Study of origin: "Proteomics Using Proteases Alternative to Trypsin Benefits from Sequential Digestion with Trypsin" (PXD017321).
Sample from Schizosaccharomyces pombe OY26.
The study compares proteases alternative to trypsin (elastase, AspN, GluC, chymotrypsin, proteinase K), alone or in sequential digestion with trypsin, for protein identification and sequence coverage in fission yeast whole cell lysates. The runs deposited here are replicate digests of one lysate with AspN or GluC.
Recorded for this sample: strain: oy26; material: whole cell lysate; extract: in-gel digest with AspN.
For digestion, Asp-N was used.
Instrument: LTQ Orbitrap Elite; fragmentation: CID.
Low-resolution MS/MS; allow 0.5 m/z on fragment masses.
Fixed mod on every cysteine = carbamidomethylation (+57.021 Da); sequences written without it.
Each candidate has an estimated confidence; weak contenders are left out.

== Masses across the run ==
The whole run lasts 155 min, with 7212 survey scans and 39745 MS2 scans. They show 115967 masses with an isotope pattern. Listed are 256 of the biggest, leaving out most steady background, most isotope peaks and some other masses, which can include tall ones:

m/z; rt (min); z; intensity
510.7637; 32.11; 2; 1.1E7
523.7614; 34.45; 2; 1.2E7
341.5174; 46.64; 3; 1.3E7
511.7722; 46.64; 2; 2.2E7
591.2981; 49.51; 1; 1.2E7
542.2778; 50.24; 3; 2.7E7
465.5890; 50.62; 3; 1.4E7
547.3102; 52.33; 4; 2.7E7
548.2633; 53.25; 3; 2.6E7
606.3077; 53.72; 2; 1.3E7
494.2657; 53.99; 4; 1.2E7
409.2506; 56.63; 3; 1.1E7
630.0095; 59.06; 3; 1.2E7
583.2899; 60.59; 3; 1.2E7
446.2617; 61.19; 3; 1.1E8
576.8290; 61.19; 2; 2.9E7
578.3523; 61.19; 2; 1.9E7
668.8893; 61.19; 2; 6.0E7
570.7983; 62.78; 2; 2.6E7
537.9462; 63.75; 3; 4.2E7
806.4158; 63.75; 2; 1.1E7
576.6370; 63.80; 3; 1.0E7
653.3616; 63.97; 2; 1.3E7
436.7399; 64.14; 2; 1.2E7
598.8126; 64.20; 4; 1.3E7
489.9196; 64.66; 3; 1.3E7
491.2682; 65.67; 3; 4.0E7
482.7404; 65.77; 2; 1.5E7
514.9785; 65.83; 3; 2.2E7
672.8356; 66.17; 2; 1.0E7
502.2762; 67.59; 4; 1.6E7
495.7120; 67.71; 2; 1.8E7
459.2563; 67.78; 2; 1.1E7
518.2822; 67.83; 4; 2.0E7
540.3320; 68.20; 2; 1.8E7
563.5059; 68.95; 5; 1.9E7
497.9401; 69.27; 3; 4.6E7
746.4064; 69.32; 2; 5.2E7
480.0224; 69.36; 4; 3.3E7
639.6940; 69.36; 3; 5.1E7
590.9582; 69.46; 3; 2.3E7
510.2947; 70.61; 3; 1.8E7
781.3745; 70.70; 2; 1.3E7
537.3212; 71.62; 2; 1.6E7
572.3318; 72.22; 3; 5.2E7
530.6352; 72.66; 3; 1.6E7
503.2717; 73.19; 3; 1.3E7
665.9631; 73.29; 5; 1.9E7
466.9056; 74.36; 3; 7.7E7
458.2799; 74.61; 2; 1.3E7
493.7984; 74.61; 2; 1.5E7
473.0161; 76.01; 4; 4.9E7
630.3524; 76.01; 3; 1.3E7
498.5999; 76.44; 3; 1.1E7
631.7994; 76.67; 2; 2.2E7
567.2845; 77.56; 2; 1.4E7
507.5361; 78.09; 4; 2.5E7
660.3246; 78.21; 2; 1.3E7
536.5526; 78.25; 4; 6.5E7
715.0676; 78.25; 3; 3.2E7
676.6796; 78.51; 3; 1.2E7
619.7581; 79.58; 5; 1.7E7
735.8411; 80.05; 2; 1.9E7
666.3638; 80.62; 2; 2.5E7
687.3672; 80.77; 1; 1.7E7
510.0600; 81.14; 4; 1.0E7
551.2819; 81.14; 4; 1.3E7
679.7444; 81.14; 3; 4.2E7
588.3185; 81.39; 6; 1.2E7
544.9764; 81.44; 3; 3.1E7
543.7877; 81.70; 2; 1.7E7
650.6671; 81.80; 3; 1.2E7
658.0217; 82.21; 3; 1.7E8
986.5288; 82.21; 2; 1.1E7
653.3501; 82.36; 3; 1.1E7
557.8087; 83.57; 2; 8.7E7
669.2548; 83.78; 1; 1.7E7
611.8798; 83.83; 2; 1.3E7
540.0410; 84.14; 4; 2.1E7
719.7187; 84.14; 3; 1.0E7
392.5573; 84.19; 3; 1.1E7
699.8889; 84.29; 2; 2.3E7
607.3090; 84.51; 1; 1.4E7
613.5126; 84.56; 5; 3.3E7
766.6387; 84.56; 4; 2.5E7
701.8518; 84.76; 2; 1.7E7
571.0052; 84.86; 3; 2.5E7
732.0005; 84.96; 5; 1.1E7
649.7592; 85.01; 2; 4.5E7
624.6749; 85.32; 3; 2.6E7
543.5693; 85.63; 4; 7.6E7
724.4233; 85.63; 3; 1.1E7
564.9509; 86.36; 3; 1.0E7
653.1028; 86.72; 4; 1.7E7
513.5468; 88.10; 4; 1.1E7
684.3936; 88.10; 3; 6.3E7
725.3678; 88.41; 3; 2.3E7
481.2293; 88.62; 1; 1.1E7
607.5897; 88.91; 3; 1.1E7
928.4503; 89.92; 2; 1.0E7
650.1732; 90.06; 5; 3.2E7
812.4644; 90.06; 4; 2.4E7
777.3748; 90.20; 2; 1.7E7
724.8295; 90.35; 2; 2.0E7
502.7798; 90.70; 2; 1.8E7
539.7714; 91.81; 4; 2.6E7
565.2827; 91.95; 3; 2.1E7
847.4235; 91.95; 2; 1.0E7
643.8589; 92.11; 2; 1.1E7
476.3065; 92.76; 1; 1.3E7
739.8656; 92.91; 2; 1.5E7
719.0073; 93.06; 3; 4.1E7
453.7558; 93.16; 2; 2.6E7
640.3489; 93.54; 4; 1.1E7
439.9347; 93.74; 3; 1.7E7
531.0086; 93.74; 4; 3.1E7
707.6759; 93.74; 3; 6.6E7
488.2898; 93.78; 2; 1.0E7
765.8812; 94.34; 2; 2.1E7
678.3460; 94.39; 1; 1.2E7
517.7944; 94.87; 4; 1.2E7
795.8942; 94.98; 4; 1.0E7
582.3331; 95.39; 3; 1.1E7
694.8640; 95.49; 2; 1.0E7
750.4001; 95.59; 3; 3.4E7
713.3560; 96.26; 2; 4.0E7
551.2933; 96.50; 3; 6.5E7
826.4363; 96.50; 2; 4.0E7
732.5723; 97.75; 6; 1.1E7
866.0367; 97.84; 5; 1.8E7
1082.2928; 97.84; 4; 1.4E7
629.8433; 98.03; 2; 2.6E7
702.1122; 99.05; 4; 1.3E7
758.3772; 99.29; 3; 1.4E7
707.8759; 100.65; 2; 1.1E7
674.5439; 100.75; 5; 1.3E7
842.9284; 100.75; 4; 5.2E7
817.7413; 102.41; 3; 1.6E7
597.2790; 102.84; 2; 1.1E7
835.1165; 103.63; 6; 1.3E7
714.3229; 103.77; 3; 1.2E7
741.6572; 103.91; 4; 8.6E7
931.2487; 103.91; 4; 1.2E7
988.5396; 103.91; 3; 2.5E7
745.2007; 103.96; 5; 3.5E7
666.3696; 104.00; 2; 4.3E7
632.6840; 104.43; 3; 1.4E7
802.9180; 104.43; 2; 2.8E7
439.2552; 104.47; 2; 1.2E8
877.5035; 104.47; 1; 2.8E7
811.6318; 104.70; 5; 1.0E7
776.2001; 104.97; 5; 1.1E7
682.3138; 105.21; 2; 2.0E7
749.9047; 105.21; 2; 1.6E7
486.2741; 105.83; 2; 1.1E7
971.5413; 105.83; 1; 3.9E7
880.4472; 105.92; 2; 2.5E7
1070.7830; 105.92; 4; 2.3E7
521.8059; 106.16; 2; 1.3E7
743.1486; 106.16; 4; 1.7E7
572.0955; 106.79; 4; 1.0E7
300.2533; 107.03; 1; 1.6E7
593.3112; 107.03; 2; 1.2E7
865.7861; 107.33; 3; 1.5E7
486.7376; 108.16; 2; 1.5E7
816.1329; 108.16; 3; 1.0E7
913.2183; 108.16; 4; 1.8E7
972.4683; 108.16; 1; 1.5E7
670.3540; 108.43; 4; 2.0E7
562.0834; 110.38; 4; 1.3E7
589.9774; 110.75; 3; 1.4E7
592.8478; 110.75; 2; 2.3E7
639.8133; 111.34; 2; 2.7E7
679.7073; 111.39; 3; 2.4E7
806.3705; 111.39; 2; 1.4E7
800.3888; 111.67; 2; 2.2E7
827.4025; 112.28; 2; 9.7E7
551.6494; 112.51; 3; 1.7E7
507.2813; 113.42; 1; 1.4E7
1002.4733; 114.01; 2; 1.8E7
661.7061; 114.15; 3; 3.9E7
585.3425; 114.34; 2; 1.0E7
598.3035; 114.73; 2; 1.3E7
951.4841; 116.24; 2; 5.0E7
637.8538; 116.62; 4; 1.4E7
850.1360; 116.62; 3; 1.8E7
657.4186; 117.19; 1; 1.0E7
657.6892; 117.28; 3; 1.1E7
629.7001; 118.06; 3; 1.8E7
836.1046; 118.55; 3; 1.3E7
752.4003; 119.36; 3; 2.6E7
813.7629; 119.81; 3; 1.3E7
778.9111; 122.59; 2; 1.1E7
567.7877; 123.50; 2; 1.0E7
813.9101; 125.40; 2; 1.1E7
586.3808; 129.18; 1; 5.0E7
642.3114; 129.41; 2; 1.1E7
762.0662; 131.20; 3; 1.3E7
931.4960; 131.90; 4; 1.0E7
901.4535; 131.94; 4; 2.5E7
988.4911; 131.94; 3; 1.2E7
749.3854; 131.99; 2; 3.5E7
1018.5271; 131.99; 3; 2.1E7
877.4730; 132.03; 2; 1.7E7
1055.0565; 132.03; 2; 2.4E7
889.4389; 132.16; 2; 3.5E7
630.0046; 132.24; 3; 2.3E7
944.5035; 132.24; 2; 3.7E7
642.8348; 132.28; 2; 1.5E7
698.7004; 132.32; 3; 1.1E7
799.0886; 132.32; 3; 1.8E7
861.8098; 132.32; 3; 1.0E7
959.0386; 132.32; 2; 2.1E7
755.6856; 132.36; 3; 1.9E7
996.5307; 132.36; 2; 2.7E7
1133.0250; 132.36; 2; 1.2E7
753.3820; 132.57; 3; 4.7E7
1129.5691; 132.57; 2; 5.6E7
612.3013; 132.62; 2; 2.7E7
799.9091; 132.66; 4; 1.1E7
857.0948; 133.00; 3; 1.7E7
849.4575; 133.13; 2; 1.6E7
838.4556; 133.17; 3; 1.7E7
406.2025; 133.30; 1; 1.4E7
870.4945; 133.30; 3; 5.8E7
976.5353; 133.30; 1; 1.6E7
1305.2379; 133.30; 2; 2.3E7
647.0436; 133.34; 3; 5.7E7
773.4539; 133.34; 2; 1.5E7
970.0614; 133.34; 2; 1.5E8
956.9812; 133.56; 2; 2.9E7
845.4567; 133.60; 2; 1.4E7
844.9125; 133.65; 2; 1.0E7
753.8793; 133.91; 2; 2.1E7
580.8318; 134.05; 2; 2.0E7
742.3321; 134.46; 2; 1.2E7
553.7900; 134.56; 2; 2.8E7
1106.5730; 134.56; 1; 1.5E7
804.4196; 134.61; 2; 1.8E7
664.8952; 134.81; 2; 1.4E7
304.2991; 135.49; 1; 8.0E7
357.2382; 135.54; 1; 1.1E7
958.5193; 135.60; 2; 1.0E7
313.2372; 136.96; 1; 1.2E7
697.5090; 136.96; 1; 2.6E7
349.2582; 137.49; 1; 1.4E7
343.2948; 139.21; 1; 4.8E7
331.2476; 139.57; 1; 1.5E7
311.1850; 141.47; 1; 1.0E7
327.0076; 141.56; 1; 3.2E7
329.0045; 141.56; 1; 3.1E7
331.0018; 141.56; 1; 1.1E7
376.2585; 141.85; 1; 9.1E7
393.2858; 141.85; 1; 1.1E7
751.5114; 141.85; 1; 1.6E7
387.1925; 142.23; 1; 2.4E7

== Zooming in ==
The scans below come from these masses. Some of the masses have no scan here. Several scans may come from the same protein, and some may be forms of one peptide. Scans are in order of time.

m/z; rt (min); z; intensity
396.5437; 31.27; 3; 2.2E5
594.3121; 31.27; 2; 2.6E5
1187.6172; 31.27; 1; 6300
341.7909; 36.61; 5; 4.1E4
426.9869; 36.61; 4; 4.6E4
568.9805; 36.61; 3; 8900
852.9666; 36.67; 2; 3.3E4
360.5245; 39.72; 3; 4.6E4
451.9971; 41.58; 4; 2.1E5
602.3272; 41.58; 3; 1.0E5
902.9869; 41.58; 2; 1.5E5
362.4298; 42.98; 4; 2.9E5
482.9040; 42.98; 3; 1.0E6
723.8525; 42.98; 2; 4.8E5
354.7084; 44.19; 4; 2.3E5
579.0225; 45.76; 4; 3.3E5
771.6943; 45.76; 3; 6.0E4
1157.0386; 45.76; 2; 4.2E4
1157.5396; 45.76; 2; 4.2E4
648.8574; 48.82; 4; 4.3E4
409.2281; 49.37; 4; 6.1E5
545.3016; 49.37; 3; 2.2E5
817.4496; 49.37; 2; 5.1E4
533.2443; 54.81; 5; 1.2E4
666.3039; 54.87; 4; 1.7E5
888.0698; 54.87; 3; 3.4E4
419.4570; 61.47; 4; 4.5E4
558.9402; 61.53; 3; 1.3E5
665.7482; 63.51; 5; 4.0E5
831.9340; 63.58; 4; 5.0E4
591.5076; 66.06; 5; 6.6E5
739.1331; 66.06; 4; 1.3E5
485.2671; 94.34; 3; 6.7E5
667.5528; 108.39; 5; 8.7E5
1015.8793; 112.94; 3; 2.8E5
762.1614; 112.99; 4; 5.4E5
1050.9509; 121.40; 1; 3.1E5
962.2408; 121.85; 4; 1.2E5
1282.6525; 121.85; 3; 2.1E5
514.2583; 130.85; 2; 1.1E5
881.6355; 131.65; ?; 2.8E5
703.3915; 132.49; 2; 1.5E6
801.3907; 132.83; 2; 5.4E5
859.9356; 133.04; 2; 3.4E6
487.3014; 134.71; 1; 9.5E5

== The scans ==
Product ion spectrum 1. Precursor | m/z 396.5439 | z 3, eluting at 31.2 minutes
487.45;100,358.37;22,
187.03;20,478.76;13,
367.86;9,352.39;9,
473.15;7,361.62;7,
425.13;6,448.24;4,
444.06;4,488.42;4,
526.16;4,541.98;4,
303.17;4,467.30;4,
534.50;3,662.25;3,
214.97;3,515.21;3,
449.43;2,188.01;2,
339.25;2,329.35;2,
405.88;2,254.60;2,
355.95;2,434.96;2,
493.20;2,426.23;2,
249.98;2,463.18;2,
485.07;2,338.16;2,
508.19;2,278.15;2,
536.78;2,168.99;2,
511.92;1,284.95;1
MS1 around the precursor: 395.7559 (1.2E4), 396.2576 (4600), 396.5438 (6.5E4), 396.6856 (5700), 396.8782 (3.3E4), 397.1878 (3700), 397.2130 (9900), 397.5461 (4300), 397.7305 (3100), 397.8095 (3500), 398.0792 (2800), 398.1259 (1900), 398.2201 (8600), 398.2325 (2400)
Identified fragments: 425.13 is y_3, 526.16 is y_4, 405.88 is y_6++, 487.45 is y_7++, 358.37 is y_8+++, 214.97 is b_2, 662.25 is b_5, 352.39 is y_8-H2O+++, 187.03 is a_2, 426.23 is y_3 M+1
Proposed peptide: DVYRKTYRS
Reliability: 99%
Other contenders: n/a
Source protein: ADP,ATP carrier protein (anc1, Q09188)

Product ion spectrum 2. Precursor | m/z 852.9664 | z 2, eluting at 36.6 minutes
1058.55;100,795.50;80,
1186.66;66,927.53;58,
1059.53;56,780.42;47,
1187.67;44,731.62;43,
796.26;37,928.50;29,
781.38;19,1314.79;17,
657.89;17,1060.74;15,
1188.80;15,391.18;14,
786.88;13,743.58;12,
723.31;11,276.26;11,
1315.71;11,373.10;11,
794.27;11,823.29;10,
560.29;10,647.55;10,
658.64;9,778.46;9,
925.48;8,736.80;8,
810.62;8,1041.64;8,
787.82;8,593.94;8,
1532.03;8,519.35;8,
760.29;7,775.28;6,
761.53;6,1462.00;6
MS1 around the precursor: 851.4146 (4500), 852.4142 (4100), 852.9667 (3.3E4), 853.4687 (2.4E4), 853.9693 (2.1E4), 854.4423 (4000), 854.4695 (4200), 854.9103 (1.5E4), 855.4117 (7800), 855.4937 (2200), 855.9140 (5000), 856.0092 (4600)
Identified fragments: 560.29 is y_4, 723.31 is y_5, 780.42 is y_6, 927.53 is y_7, 1058.55 is y_8, 1186.66 is y_9, 593.94 is y_9++, 1314.79 is y_10, 657.89 is y_10++, 731.62 is y_11++, 795.50 is y_12++, 391.18 is b_3, 519.35 is b_4, 647.55 is b_5, 778.46 is b_6, 925.48 is b_7, 1041.64 is y_8-NH3, 373.10 is b_3-H2O, 760.29 is b_6-H2O, 781.38 is y_6 M+1, 928.50 is y_7 M+1, 1059.53 is y_8 M+1, 1187.67 is y_9 M+1, 1315.71 is y_10 M+1
Proposed peptide: DKFKKMFGYKKER
Reliability: 99%
Other contenders: n/a
Source protein: ADP,ATP carrier protein (anc1, Q09188)

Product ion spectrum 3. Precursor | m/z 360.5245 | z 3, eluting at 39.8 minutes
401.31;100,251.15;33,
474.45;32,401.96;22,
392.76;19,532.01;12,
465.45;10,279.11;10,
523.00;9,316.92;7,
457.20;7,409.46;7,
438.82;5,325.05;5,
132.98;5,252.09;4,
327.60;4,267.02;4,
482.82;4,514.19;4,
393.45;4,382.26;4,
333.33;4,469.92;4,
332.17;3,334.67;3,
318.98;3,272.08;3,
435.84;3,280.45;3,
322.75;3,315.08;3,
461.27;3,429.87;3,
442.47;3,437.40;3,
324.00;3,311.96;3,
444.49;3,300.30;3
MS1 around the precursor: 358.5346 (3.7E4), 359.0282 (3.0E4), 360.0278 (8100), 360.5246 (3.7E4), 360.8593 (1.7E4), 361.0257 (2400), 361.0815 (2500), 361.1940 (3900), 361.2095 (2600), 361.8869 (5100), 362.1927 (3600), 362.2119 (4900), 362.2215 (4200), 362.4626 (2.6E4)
Identified fragments: 132.98 is y_1, 401.31 is y_7++, 279.11 is b_2, 474.45 is b_8++, 465.45 is b_8-H2O++, 251.15 is a_2
Proposed peptide: DYARTRLAN
Reliability: 95%
Other contenders: n/a
Source protein: ADP,ATP carrier protein (anc1, Q09188)

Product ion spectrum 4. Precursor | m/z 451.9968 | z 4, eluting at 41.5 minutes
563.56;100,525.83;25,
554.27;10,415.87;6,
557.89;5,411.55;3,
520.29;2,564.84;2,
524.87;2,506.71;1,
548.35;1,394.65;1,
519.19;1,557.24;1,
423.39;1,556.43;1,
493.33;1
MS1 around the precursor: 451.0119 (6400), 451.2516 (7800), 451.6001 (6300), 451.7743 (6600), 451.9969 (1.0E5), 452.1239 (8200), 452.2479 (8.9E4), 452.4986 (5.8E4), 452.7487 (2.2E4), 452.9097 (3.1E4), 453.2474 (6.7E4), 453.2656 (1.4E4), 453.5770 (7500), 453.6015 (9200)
Identified fragments: 525.83 is b_15+++, 563.56 is b_16+++
Proposed peptide: DAKSAKKGGERQFNGLV
Reliability: 80%
Other contenders: n/a
Source protein: ADP,ATP carrier protein (anc1, Q09188), if the peptide is right

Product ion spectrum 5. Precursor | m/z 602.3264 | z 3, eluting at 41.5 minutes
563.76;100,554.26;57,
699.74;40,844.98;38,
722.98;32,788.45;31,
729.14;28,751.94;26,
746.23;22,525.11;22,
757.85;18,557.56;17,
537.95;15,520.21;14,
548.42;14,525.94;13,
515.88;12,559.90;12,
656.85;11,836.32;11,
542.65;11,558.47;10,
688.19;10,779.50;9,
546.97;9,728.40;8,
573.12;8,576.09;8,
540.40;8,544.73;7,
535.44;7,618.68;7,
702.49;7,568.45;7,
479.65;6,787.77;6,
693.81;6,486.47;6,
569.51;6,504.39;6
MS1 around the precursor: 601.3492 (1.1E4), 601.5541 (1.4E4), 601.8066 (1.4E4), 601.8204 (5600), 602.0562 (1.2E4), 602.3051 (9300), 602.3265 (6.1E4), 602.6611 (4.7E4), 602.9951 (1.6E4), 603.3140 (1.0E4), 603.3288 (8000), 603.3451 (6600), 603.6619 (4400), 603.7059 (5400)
Identified fragments: 746.23 is y_14++
Proposed peptide: DAKSAKKGGERQFNGLV
Reliability: 90%
Other contenders: n/a
Source protein: ADP,ATP carrier protein (anc1, Q09188)

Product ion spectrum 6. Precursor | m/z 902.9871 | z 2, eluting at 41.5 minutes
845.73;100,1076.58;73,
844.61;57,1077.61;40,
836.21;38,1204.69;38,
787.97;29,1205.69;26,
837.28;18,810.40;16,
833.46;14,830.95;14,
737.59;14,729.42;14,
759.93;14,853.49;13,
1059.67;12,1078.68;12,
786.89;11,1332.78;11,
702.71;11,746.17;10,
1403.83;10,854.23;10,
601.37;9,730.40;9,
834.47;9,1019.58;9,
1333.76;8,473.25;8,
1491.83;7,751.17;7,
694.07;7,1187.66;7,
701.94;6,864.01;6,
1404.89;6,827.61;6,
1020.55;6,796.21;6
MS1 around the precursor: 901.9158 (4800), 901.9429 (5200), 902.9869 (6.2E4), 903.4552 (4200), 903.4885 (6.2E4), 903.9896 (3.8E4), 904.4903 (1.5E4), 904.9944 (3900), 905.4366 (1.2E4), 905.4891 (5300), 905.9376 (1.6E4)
Identified fragments: 833.46 is y_7, 1019.58 is y_9, 1076.58 is y_10, 1204.69 is y_11, 1332.78 is y_12, 1403.83 is y_13, 746.17 is y_14++, 845.73 is y_16++, 473.25 is b_5, 601.37 is b_6, 729.42 is b_7, 787.97 is b_15++, 844.61 is b_16++, 1187.66 is y_11-NH3, 702.71 is y_13++ or b_13++, 834.47 is y_7 M+1, 1020.55 is y_9 M+1, 1077.61 is y_10 M+1, 1205.69 is y_11 M+1, 1333.76 is y_12 M+1, 1404.89 is y_13 M+1
Proposed peptide: DAKSAKKGGERQFNGLV
Reliability: 99%
Other contenders: n/a
Source protein: ADP,ATP carrier protein (anc1, Q09188)

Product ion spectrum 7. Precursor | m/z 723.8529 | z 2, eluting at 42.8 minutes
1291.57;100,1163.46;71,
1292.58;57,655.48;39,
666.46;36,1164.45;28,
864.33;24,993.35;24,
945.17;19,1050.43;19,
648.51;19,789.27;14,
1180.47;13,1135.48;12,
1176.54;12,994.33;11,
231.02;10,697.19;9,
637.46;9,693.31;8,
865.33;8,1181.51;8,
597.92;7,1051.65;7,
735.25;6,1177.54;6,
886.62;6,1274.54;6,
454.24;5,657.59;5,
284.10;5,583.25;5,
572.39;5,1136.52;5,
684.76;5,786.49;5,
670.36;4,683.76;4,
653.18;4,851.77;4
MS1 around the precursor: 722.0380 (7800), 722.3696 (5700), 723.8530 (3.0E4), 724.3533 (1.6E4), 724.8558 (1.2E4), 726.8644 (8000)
Identified fragments: 284.10 is y_2, 454.24 is y_4, 583.25 is y_5, 666.46 is y_12++, 572.39 is b_6, 735.25 is b_7, 864.33 is b_8, 993.35 is b_9, 1050.43 is b_10, 1163.46 is b_11, 1291.57 is b_12, 1274.54 is b_12-NH3, 637.46 is b_12-H2O++, 1135.48 is a_11, 865.33 is b_8 M+1, 994.33 is b_9 M+1, 1164.45 is b_11 M+1, 1292.58 is b_12 M+1
Proposed peptide: DAARSAYEEGLKH
Reliability: 99%
Other contenders: n/a
Source protein: Heat shock protein sti1 homolog (sti1, Q9USI5)

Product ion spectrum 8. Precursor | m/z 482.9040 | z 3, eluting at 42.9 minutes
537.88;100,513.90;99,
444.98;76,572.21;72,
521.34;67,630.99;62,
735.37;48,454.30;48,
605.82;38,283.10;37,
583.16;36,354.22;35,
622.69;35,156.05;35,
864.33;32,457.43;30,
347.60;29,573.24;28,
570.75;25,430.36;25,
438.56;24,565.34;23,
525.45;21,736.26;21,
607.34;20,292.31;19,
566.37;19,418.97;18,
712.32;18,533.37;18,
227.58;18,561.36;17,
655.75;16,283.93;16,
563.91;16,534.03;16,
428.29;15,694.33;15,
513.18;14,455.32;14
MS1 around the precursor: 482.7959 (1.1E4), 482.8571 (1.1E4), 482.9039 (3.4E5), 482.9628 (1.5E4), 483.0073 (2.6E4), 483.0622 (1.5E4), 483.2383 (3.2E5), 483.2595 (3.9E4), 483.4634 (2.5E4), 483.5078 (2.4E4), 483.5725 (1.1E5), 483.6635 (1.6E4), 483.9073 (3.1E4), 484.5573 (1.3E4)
Same neutral mass as scan 7, at another charge and at about the same time. Shared peaks include that scan's b_6, b_7, b_8, y_4 and y_5.
Identified fragments: 156.05 is y_1, 454.30 is y_4, 227.58 is y_4++, 583.16 is y_5, 292.31 is y_5++, 712.32 is y_6, 630.99 is y_11++, 572.21 is b_6, 735.37 is b_7, 864.33 is b_8, 565.34 is y_5-H2O, 694.33 is y_6-H2O, 347.60 is y_6-H2O++, 438.56 is y_7++ or y_12-H2O+++, 455.32 is y_4 M+1, 573.24 is b_6 M+1, 736.26 is b_7 M+1
Proposed peptide: DAARSAYEEGLKH
Reliability: 99%
Other contenders: n/a
Source protein: Heat shock protein sti1 homolog (sti1, Q9USI5)

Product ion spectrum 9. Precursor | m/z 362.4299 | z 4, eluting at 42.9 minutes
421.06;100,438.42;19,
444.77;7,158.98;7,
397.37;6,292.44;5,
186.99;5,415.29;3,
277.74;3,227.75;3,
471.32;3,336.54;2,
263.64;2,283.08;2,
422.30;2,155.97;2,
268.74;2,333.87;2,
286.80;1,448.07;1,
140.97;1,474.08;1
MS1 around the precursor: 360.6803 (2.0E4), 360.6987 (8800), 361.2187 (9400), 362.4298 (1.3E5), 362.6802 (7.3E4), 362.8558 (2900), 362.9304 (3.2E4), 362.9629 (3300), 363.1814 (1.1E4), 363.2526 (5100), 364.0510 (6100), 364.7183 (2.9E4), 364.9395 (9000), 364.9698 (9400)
Identified fragments: 227.75 is y_4++, 438.42 is y_7++, 421.06 is y_11+++, 186.99 is b_2, 158.98 is a_2
Proposed peptide: DAARSAYEEGLKH
Reliability: 99%
Other contenders: n/a
Source protein: Heat shock protein sti1 homolog (sti1, Q9USI5)

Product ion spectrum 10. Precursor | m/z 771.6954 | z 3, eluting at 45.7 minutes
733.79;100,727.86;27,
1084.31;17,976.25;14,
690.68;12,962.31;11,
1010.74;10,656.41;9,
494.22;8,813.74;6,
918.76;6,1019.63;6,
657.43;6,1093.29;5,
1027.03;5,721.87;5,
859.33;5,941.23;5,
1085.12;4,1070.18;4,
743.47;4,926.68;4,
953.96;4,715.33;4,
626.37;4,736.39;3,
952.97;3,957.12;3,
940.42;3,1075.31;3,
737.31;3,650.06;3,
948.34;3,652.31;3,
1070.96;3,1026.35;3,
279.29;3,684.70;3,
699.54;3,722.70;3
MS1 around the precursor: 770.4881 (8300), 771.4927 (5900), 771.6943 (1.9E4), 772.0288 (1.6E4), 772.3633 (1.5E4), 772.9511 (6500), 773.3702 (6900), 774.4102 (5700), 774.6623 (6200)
Identified fragments: 957.12 is y_16++, 733.79 is y_18+++, 652.31 is b_5, 743.47 is b_12++, 940.42 is b_15++, 976.25 is b_16++, 1019.63 is b_17++, 1084.31 is b_18++, 1010.74 is b_17-H2O++, 690.68 is y_17+++ or b_11-H2O++
Proposed peptide: DERNHILYSNRSACYASEK
Reliability: 99%
Other contenders: n/a
Source protein: Heat shock protein sti1 homolog (sti1, Q9USI5)

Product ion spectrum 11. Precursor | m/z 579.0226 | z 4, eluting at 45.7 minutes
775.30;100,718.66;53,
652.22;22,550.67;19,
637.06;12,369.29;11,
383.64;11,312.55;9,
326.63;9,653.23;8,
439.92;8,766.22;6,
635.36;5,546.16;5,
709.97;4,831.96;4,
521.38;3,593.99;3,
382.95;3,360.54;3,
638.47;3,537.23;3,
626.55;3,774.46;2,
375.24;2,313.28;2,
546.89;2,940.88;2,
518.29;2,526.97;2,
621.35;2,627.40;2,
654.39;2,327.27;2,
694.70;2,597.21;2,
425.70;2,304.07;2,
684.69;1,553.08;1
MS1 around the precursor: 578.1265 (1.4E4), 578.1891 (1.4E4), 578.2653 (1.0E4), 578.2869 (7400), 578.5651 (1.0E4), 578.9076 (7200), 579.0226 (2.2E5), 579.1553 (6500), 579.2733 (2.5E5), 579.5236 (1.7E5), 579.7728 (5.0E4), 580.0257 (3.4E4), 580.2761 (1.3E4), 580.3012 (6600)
Identified fragments: 637.06 is y_11++, 718.66 is y_12++, 775.30 is y_13++, 638.47 is y_16+++, 652.22 is b_5, 326.63 is b_5++, 383.64 is b_6++, 439.92 is b_7++, 521.38 is b_8++, 635.36 is b_5-NH3, 653.23 is b_5 M+1
Proposed peptide: DERNHILYSNRSACYASEK
Reliability: 90%
Other contenders: n/a
Source protein: Heat shock protein sti1 homolog (sti1, Q9USI5)

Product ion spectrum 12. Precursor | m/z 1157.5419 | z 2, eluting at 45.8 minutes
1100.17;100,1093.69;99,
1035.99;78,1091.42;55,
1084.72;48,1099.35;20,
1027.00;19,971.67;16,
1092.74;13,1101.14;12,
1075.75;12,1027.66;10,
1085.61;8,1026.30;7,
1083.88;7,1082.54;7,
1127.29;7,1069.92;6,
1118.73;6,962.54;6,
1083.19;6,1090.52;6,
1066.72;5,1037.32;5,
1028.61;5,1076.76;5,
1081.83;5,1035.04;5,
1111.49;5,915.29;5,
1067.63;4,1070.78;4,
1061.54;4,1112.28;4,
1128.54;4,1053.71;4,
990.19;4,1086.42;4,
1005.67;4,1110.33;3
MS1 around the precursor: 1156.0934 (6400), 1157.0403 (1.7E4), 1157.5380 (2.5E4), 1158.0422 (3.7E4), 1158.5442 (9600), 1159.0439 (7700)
Identified fragments: 915.29 is y_8
Proposed peptide: DERNHILYSNRSACYASEK picked at isotope +1
Reliability: 60%
Other contenders: n/a
Source protein: Heat shock protein sti1 homolog (sti1, Q9USI5), if the peptide is right

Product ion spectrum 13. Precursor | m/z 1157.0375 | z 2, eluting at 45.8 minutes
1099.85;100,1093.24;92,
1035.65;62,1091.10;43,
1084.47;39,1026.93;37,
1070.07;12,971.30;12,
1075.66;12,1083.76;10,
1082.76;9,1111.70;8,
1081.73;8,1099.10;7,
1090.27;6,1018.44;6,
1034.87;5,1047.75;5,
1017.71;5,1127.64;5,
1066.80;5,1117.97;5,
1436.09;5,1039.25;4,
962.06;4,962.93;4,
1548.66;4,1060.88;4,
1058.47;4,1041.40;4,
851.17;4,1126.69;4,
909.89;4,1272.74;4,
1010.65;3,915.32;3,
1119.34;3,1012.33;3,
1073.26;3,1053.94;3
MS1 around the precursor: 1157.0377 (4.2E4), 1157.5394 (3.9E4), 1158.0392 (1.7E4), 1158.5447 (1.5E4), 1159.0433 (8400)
Identified fragments: 915.32 is y_8, 1272.74 is y_11, 1548.66 is y_13, 1099.85 is y_18++, 1041.40 is b_8, 1084.47 is b_18++, 1111.70 is b_9-NH3
Proposed peptide: DERNHILYSNRSACYASEK
Reliability: 90%
Other contenders: n/a
Source protein: Heat shock protein sti1 homolog (sti1, Q9USI5)

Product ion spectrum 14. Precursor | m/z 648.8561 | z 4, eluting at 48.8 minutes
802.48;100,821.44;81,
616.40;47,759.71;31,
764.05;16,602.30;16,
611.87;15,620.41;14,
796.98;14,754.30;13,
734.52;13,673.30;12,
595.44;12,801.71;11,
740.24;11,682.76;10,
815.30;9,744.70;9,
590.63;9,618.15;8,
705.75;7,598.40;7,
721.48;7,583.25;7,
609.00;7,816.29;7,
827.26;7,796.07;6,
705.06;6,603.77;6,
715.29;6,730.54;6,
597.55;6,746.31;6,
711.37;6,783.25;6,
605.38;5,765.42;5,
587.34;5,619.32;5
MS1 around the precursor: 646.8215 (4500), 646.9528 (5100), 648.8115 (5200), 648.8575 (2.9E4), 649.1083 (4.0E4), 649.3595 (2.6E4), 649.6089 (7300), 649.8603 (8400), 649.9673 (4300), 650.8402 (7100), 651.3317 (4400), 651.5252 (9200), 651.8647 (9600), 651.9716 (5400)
Identified fragments: no ion series assigned
Proposed peptide: no peptide assigned

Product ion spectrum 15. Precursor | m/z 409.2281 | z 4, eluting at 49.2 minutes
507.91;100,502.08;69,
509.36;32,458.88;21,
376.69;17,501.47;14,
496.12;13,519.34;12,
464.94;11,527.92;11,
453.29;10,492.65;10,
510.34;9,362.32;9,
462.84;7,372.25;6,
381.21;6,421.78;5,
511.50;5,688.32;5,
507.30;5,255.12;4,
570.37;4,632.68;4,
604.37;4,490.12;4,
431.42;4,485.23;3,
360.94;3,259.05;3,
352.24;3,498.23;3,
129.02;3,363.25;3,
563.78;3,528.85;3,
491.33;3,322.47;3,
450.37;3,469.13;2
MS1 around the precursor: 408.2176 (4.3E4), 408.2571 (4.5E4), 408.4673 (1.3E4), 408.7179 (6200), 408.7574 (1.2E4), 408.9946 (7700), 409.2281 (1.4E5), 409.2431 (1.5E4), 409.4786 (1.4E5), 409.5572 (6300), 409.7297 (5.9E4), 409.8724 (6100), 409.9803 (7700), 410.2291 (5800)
Identified fragments: 362.32 is y_3, 509.36 is y_4, 464.94 is y_13+++, 507.91 is y_14+++, 372.25 is b_3, 485.23 is b_4, 492.65 is b_9++, 527.92 is b_10++, 458.88 is y_13-H2O+++, 363.25 is y_3 M+1, 510.34 is y_4 M+1
Proposed peptide: (ac)-AEELKAKGNAAFSKK
Reliability: 99%
Other contenders: n/a
Source protein: Heat shock protein sti1 homolog (sti1, Q9USI5)

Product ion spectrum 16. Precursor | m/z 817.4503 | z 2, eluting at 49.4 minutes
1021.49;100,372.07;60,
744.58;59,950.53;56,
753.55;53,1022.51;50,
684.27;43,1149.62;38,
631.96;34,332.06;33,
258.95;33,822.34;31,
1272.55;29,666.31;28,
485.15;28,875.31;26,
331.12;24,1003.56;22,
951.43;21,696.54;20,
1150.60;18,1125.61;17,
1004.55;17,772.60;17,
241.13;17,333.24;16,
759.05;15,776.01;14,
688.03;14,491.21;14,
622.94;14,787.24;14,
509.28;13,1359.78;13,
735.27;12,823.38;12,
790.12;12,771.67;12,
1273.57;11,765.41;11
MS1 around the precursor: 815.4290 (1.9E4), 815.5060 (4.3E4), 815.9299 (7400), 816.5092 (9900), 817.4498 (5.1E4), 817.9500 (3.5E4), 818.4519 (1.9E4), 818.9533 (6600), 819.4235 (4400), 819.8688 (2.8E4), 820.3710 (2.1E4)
Same neutral mass as scan 15, at another charge and at about the same time. The peaks in common include scan 15's b_3, b_4 and y_4.
Identified fragments: 509.28 is y_4, 765.41 is y_7, 822.34 is y_8, 950.53 is y_9, 1021.49 is y_10, 1149.62 is y_11, 631.96 is y_12++, 696.54 is y_13++, 372.07 is b_3, 485.15 is b_4, 684.27 is b_6, 1125.61 is b_11, 1272.55 is b_12, 744.58 is b_14++, 491.21 is y_4-H2O, 1003.56 is y_10-H2O, 622.94 is y_12-H2O++, 666.31 is b_6-H2O, 823.38 is y_8 M+1, 951.43 is y_9 M+1, 1004.55 is y_10-H2O M+1, 1022.51 is y_10 M+1, 1150.60 is y_11 M+1, 1273.57 is b_12 M+1
Proposed peptide: (ac)-AEELKAKGNAAFSKK
Reliability: 99%
Other contenders: n/a
Source protein: Heat shock protein sti1 homolog (sti1, Q9USI5)

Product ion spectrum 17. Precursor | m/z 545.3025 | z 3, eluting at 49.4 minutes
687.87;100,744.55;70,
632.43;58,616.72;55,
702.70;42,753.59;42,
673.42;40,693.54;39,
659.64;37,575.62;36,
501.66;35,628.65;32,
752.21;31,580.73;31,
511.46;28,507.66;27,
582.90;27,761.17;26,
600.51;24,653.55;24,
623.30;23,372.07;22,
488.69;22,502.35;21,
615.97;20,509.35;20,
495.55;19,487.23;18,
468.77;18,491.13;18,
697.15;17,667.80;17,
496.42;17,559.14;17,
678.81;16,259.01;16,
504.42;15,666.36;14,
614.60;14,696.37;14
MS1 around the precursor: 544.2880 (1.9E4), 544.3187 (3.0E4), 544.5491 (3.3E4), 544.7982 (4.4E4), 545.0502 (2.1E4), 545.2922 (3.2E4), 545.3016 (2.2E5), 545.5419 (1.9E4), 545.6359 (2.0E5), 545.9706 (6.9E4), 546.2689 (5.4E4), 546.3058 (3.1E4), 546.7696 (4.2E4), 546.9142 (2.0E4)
Same neutral mass as scan 16, in a different charge state and at about the same time. The peaks in common include scan 16's b_3, b_14++, y_4 and y_13++.
Identified fragments: 509.35 is y_4, 511.46 is y_10++, 575.62 is y_11++, 696.37 is y_13++, 761.17 is y_14++, 372.07 is b_3, 744.55 is b_14++, 666.36 is b_6-H2O
Proposed peptide: (ac)-AEELKAKGNAAFSKK
Reliability: 99%
Other contenders: n/a
Source protein: Heat shock protein sti1 homolog (sti1, Q9USI5)

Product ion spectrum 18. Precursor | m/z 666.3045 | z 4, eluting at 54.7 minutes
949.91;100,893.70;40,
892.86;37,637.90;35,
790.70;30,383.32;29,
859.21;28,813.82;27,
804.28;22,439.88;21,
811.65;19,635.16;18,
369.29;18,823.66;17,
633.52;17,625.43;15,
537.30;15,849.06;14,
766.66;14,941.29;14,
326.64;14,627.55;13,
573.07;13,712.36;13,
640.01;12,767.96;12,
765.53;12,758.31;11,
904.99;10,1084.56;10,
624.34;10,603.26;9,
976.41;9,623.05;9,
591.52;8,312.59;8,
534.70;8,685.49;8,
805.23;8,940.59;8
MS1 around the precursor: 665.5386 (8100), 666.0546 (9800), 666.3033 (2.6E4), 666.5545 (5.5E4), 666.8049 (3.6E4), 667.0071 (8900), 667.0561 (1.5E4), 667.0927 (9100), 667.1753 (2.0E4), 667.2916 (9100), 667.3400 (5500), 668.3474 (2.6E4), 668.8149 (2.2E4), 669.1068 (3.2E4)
Compared with scan 11, the neutral mass is about 349.13 Da heavier. The peaks in common include scan 11's b_5++ and b_7++. Shifted by that mass, divided by the ion's charge: that scan's y_11++ to 811.65 (y_14++ here), y_12++ to 892.86 (y_15++ here), y_13++ to 949.91 (y_16++ here).
Identified fragments: 625.43 is y_5, 712.36 is y_6, 767.96 is y_13++, 811.65 is y_14++, 892.86 is y_15++, 949.91 is y_16++, 326.64 is b_5++, 439.88 is b_7++, 859.21 is b_14++, 573.07 is b_14+++, 976.41 is b_16++, 804.28 is b_20+++, 635.16 is b_5-NH3, 627.55 is b_15+++ or y_16-H2O+++
Proposed peptide: DERNHILYSNRSACYASEKDYA
Reliability: 90%
Other contenders: n/a
Source protein: Heat shock protein sti1 homolog (sti1, Q9USI5)

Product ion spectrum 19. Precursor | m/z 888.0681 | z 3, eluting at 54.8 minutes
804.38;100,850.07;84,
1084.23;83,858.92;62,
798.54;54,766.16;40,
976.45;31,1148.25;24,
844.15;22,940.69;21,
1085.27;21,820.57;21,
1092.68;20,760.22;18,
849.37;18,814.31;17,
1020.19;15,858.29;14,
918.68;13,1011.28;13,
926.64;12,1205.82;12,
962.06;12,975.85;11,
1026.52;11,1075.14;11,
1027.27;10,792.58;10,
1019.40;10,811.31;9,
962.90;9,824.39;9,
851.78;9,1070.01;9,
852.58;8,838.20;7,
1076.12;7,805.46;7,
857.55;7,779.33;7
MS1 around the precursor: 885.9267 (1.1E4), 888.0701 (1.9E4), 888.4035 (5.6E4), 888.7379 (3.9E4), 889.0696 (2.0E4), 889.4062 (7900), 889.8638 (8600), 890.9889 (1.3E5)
The same neutral mass as scan 18, at another charge and at about the same time. Shared peaks include scan 18's b_14++, b_20+++ and y_14++.
Identified fragments: 811.31 is y_14++, 779.33 is b_13++, 858.92 is b_14++, 1019.40 is b_17++, 1084.23 is b_18++, 1148.25 is b_19++, 1205.82 is b_20++, 804.38 is b_20+++, 850.07 is y_21+++ or b_14-H2O++, 940.69 is b_15++ or y_16-H2O++
Proposed peptide: DERNHILYSNRSACYASEKDYA
Reliability: 90%
Other contenders: n/a
Source protein: Heat shock protein sti1 homolog (sti1, Q9USI5)

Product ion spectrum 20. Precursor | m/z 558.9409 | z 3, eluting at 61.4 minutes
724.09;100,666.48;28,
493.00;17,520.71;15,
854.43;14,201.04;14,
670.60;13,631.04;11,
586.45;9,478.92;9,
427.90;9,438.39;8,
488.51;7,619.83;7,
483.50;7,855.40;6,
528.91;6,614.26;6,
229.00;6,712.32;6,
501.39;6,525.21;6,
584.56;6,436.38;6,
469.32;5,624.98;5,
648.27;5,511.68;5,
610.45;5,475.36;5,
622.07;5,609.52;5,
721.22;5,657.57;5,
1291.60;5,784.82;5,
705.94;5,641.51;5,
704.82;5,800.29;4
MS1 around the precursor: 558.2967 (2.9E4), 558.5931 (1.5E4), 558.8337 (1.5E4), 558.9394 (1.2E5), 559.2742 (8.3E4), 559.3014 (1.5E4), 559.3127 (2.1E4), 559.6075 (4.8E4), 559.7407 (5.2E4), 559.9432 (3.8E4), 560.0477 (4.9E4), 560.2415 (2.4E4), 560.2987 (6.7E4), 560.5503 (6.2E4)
Identified fragments: 712.32 is y_6, 438.39 is y_7++, 666.48 is y_12++, 724.09 is y_13++, 520.71 is y_14+++, 229.00 is b_2, 800.29 is b_8, 436.38 is y_4-H2O, 586.45 is y_10-H2O++, 201.04 is a_2, 631.04 is y_11++ or b_12-H2O++
Proposed peptide: DLDAARSAYEEGLKH
Reliability: 90%
Other contenders: n/a
Source protein: Heat shock protein sti1 homolog (sti1, Q9USI5)

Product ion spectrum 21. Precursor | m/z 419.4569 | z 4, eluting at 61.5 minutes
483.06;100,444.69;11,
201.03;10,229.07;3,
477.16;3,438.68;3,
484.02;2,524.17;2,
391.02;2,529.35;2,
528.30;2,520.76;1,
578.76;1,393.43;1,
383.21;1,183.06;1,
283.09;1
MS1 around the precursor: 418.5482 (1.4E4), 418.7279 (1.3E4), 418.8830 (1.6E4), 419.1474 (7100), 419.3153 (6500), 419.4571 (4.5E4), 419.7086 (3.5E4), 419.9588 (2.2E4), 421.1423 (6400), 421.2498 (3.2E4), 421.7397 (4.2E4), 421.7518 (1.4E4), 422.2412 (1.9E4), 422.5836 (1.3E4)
Identified fragments: 444.69 is y_12+++, 483.06 is y_13+++, 229.07 is b_2, 201.03 is a_2
Proposed peptide: DLDAARSAYEEGLKH
Reliability: 85%
Other contenders: n/a
Source protein: Heat shock protein sti1 homolog (sti1, Q9USI5)

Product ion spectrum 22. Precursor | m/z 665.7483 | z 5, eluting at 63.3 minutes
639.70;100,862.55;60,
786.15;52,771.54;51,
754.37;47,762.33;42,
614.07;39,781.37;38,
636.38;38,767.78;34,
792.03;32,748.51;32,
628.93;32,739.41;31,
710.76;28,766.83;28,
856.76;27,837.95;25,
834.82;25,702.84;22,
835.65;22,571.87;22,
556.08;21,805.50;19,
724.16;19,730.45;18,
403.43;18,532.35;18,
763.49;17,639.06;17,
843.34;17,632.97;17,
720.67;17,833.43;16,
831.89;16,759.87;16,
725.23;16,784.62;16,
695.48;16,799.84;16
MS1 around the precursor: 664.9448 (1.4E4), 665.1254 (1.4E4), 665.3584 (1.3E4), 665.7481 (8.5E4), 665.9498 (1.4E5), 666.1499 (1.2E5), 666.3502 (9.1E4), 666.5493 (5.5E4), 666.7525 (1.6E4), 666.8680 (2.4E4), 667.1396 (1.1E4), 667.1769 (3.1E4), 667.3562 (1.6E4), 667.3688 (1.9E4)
Identified fragments: 532.35 is y_4, 695.48 is y_5, 754.37 is b_19+++, 792.03 is b_20+++, 781.37 is b_7-H2O
Proposed peptide: DQEKQIGNENYKKRNFPVAIEQYKKAW
Reliability: 90%
Other contenders: n/a
Source protein: Heat shock protein sti1 homolog (sti1, Q9USI5)

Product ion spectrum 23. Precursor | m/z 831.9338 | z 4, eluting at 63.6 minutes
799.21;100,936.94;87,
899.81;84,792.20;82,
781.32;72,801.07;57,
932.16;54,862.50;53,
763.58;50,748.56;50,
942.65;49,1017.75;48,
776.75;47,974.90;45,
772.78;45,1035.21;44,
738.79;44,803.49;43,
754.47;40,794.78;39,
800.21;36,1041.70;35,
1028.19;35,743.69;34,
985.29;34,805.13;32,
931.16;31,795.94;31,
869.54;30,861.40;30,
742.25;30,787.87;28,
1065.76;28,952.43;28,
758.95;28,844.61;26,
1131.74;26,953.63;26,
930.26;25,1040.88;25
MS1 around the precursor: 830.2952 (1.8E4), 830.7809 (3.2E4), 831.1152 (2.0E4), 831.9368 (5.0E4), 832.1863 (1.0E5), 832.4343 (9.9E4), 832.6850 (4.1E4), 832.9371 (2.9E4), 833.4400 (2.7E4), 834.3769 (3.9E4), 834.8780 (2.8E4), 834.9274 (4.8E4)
Identified fragments: 952.43 is y_7, 1065.76 is y_8, 742.25 is b_6, 1040.88 is b_26+++
Proposed peptide: DQEKQIGNENYKKRNFPVAIEQYKKAW
Reliability: 90%
Other contenders: n/a
Source protein: Heat shock protein sti1 homolog (sti1, Q9USI5)

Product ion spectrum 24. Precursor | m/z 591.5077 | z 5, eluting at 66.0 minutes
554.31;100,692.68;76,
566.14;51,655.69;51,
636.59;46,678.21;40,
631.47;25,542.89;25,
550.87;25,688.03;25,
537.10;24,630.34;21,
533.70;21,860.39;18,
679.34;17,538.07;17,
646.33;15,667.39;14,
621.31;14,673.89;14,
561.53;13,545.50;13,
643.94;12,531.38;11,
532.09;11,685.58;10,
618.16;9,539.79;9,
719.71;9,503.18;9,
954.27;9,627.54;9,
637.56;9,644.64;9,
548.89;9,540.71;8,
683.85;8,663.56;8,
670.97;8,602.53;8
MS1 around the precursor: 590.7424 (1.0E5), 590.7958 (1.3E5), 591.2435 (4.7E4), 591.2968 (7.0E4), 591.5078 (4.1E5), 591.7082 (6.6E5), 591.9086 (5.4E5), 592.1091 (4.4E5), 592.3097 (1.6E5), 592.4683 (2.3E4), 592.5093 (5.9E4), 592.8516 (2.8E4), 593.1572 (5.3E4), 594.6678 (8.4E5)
Identified fragments: 655.69 is y_13++, 719.71 is y_14++, 566.14 is y_16+++, 954.27 is y_18++, 636.59 is y_18+++
Proposed peptide: DATKCTELKPDWAKGWSRKGAALHGLG
Reliability: 90%
Other contenders: n/a
Source protein: Heat shock protein sti1 homolog (sti1, Q9USI5)

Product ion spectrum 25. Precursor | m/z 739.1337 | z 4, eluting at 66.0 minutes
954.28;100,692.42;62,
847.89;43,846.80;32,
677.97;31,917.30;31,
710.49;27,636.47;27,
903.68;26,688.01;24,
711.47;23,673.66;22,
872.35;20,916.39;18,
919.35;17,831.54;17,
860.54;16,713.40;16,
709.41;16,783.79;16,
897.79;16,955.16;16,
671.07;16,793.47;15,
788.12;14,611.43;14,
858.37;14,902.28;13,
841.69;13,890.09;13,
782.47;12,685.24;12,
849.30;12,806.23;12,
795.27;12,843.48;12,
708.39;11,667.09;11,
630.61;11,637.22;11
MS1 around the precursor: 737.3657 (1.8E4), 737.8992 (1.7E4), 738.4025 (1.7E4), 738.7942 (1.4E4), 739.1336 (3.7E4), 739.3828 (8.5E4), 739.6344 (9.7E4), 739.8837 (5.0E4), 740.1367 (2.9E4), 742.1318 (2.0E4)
Identified fragments: 847.89 is y_16++, 954.28 is y_18++, 846.80 is y_23+++, 806.23 is b_7, 919.35 is b_8
Proposed peptide: DATKCTELKPDWAKGWSRKGAALHGLG
Reliability: 90%
Other contenders: n/a
Source protein: Heat shock protein sti1 homolog (sti1, Q9USI5)

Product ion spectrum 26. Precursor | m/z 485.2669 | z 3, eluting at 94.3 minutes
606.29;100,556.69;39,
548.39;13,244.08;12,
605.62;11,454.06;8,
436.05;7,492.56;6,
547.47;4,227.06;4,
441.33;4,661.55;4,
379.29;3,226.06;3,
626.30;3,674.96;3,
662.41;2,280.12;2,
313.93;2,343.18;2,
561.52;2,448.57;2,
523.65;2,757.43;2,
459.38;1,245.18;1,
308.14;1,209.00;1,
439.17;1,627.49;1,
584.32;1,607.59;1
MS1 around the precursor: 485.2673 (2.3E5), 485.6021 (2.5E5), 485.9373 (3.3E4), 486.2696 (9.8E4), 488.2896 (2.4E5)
Identified fragments: 626.30 is y_5, 313.93 is y_5++, 757.43 is y_6, 379.29 is y_6++, 436.05 is y_7++, 492.56 is y_8++, 556.69 is y_9++, 606.29 is y_10++, 244.08 is b_2, 343.18 is b_3, 226.06 is b_2-H2O, 227.06 is b_2-NH3, 627.49 is y_5 M+1
Proposed peptide: DQVQLLMFGKKF
Reliability: 99%
Other contenders: n/a
Source protein: ADP,ATP carrier protein (anc1, Q09188)

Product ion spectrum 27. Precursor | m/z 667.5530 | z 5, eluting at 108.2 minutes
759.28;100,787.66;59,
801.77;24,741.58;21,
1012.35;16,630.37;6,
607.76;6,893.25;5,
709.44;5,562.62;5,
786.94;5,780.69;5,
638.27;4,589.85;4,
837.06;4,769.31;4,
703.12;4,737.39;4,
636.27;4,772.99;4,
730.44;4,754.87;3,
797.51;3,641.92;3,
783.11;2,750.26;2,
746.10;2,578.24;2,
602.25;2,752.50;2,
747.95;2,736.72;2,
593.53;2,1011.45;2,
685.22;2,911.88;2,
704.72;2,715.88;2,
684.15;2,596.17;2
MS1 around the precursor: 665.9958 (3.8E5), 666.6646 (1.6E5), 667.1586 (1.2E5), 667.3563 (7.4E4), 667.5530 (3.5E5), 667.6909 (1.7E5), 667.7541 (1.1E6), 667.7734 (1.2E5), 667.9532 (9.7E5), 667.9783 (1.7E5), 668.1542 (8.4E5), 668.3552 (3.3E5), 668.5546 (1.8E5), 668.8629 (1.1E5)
Identified fragments: 602.25 is y_6
Proposed peptide: (ac)-AEELKAKGNAAFSKKDYKTAIDYFTQAIGL
Reliability: 60%
Other contenders: n/a
Source protein: Heat shock protein sti1 homolog (sti1, Q9USI5), if the peptide is right

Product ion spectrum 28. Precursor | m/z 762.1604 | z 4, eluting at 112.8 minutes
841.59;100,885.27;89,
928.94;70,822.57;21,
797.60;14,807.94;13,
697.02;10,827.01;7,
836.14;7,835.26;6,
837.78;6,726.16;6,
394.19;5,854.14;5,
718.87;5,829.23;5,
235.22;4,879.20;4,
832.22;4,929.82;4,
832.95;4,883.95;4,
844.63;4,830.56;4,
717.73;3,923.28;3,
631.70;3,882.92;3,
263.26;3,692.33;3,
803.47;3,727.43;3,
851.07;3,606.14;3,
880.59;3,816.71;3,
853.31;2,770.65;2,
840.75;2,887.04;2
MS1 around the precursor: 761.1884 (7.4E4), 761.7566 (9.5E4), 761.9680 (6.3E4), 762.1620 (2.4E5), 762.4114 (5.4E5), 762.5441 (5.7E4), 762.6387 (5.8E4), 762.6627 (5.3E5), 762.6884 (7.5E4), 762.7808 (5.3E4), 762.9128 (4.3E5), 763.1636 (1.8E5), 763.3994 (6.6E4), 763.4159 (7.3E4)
Identified fragments: 822.57 is y_24+++, 841.59 is y_25+++, 885.27 is y_26+++, 928.94 is y_27+++, 394.19 is b_3, 727.43 is b_15++
Proposed peptide: DFMMGGVSAAVSKTAAAPIERVKLLIQNQ
Reliability: 90%
Other contenders: n/a
Source protein: ADP,ATP carrier protein (anc1, Q09188)

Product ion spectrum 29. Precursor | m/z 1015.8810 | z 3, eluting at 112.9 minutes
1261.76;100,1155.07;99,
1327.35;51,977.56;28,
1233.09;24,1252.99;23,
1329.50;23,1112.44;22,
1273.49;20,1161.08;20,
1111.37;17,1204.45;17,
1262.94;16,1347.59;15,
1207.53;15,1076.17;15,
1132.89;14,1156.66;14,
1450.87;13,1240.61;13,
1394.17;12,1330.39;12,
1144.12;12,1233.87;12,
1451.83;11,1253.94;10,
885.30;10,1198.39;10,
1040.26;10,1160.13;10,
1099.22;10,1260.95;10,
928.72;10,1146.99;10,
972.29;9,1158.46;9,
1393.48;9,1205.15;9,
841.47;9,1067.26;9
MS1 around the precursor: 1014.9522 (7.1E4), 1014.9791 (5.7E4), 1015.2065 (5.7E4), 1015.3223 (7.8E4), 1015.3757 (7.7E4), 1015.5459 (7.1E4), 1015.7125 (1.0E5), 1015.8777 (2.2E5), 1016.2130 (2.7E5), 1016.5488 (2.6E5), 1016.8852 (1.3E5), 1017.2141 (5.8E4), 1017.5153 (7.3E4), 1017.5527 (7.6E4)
Identified fragments: 1240.61 is y_10, 1450.87 is y_12, 1040.26 is y_19++, 1155.07 is y_22++, 1204.45 is y_23++, 1233.09 is y_24++, 1329.50 is b_26++, 1393.48 is b_27++, 1111.37 is y_21++ or y_9, 1451.83 is y_12 M+1
Proposed peptide: DFMMGGVSAAVSKTAAAPIERVKLLIQNQ
Reliability: 90%
Other contenders: n/a
Source protein: ADP,ATP carrier protein (anc1, Q09188)

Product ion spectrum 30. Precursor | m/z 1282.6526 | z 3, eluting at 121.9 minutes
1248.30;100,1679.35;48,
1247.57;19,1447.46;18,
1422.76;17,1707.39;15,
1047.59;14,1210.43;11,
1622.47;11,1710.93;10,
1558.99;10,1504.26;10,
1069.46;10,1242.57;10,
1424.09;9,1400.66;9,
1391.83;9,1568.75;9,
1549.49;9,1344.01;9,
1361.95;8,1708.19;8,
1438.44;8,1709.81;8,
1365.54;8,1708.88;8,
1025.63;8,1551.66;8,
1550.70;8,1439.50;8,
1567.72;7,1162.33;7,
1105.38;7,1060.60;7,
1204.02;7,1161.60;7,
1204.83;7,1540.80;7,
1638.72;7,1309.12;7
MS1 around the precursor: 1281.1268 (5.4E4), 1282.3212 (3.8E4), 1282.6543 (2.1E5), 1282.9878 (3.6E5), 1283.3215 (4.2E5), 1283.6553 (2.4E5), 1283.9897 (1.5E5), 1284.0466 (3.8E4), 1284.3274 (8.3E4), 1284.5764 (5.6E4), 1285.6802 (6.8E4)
Identified fragments: 1047.59 is y_10, 1161.60 is y_11, 1365.54 is y_13, 1422.76 is y_14, 1708.88 is y_18, 1361.95 is y_28++, 1504.26 is y_31++, 1567.72 is b_15, 1638.72 is b_16, 1105.38 is b_22++, 1400.66 is b_29++, 1069.46 is b_21++ or y_22++
Proposed peptide: DANNAQLLNGLKSVEAAQTQAASGAGGFNPFAKLGSQLS
Reliability: 90%
Other contenders: n/a
Source protein: Heat shock protein sti1 homolog (sti1, Q9USI5)

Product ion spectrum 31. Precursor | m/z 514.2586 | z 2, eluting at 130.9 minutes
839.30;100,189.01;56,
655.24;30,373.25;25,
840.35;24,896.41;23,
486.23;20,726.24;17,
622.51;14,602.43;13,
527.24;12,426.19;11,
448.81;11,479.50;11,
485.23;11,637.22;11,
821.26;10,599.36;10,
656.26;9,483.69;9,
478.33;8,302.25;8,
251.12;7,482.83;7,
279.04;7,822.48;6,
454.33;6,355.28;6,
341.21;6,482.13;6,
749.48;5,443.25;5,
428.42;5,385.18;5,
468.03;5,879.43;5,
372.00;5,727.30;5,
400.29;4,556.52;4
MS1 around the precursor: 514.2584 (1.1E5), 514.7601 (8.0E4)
Identified fragments: 189.01 is y_2, 302.25 is y_3, 373.25 is y_4, 602.43 is y_6, 749.48 is y_7, 279.04 is b_2, 426.19 is b_3, 527.24 is b_4, 655.24 is b_5, 726.24 is b_6, 839.30 is b_7, 896.41 is b_8, 355.28 is y_4-H2O, 637.22 is b_5-H2O, 879.43 is b_8-NH3, 251.12 is a_2, 656.26 is b_5 M+1, 727.30 is b_6 M+1, 840.35 is b_7 M+1
Proposed peptide: DYFTQAIGL
Reliability: 99%
Other contenders: n/a
Source protein: Heat shock protein sti1 homolog (sti1, Q9USI5)

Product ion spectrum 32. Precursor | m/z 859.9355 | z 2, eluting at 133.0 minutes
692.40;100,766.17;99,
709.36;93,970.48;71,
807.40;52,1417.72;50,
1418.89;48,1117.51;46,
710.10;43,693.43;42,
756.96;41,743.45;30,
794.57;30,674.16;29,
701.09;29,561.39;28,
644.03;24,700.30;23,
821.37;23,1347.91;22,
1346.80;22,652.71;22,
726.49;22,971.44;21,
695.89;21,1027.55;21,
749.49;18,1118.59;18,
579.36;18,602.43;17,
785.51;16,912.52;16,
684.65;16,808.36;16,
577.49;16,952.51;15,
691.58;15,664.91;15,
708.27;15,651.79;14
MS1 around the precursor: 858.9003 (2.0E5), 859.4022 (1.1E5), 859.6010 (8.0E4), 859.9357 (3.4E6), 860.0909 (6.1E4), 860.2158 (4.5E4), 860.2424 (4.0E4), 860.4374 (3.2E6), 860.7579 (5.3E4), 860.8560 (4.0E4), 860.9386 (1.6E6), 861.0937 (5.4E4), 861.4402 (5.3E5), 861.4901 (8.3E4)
Relative to scan 31, the neutral mass is about 691.35 Da heavier. Shared peaks include that scan's y_6 and y_7. Moved by the same mass: scan 31's b_2 to 970.48 (b_8 here), b_3 to 1117.51 (b_9 here), b_5 to 1346.80 (b_11 here), b_6 to 1417.72 (b_12 here).
Identified fragments: 602.43 is y_6, 749.49 is y_7, 912.52 is y_8, 1027.55 is y_9, 579.36 is b_5, 692.40 is b_6, 807.40 is b_7, 970.48 is b_8, 1117.51 is b_9, 1346.80 is b_11, 1417.72 is b_12, 709.36 is b_12++, 766.17 is b_13++, 794.57 is b_14++, 561.39 is b_5-H2O, 952.51 is b_8-H2O, 693.43 is b_6 M+1, 808.36 is b_7 M+1, 971.44 is b_8 M+1, 1118.59 is b_9 M+1, 1347.91 is b_11 M+1, 1418.89 is b_12 M+1
Proposed peptide: DYKTAIDYFTQAIGL
Reliability: 99%
Other contenders: n/a
Source protein: Heat shock protein sti1 homolog (sti1, Q9USI5)

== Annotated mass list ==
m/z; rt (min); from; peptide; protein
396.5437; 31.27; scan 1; DVYRKTYRS; anc1
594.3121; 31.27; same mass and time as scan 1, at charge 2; DVYRKTYRS; anc1
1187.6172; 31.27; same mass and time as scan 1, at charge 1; DVYRKTYRS; anc1
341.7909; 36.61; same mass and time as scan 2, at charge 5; DKFKKMFGYKKER; anc1
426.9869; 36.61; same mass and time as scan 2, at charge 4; DKFKKMFGYKKER; anc1
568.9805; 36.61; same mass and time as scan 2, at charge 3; DKFKKMFGYKKER; anc1
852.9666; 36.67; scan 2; DKFKKMFGYKKER; anc1
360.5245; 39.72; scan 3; DYARTRLAN; anc1
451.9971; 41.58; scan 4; DAKSAKKGGERQFNGLV (uncertain); anc1, if the peptide is right
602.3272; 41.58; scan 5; DAKSAKKGGERQFNGLV; anc1
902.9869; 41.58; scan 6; DAKSAKKGGERQFNGLV; anc1
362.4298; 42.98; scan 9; DAARSAYEEGLKH; sti1
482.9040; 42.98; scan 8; DAARSAYEEGLKH; sti1
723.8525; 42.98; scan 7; DAARSAYEEGLKH; sti1
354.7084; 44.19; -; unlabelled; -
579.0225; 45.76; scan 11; DERNHILYSNRSACYASEK; sti1
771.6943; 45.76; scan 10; DERNHILYSNRSACYASEK; sti1
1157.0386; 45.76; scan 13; DERNHILYSNRSACYASEK; sti1
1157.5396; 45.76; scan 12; DERNHILYSNRSACYASEK picked at isotope +1 (uncertain); sti1, if the peptide is right
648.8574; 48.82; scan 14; unlabelled; -
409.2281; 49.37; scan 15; (ac)-AEELKAKGNAAFSKK; sti1
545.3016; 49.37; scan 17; (ac)-AEELKAKGNAAFSKK; sti1
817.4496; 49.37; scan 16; (ac)-AEELKAKGNAAFSKK; sti1
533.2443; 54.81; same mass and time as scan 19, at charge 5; DERNHILYSNRSACYASEKDYA; sti1
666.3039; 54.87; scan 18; DERNHILYSNRSACYASEKDYA; sti1
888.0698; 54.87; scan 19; DERNHILYSNRSACYASEKDYA; sti1
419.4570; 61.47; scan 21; DLDAARSAYEEGLKH; sti1
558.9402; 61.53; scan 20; DLDAARSAYEEGLKH; sti1
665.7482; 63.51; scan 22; DQEKQIGNENYKKRNFPVAIEQYKKAW; sti1
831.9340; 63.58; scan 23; DQEKQIGNENYKKRNFPVAIEQYKKAW; sti1
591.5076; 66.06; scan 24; DATKCTELKPDWAKGWSRKGAALHGLG; sti1
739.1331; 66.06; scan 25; DATKCTELKPDWAKGWSRKGAALHGLG; sti1
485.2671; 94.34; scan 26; DQVQLLMFGKKF; anc1
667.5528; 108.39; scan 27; (ac)-AEELKAKGNAAFSKKDYKTAIDYFTQAIGL (uncertain); sti1, if the peptide is right
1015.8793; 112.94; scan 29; DFMMGGVSAAVSKTAAAPIERVKLLIQNQ; anc1
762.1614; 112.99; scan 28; DFMMGGVSAAVSKTAAAPIERVKLLIQNQ; anc1
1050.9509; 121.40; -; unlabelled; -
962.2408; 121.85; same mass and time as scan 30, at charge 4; DANNAQLLNGLKSVEAAQTQAASGAGGFNPFAKLGSQLS; sti1
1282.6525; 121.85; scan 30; DANNAQLLNGLKSVEAAQTQAASGAGGFNPFAKLGSQLS; sti1
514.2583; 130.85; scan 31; DYFTQAIGL; sti1
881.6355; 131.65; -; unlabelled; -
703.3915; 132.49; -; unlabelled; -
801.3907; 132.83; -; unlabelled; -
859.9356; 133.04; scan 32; DYKTAIDYFTQAIGL; sti1
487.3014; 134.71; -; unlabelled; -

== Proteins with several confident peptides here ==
- Scans 1, 2, 3, 5, 6, 26, 28 and 29: 6 peptides of ADP,ATP carrier protein (anc1, Q09188). These scans cover residues 30-58, 113-125, 154-188 and 311-322 of its 322 residues. Scan 4 may belong here too.
- Scans 7, 8, 9, 10, 11, 13, 15, 16, 17, 18, 19, 20, 21, 22, 23, 24, 25, 30, 31 and 32: 10 peptides of Heat shock protein sti1 homolog (sti1, Q9USI5). These scans cover residues 2-53, 58-138 and 266-292 of its 591 residues. Scans 12 and 27 may belong here too.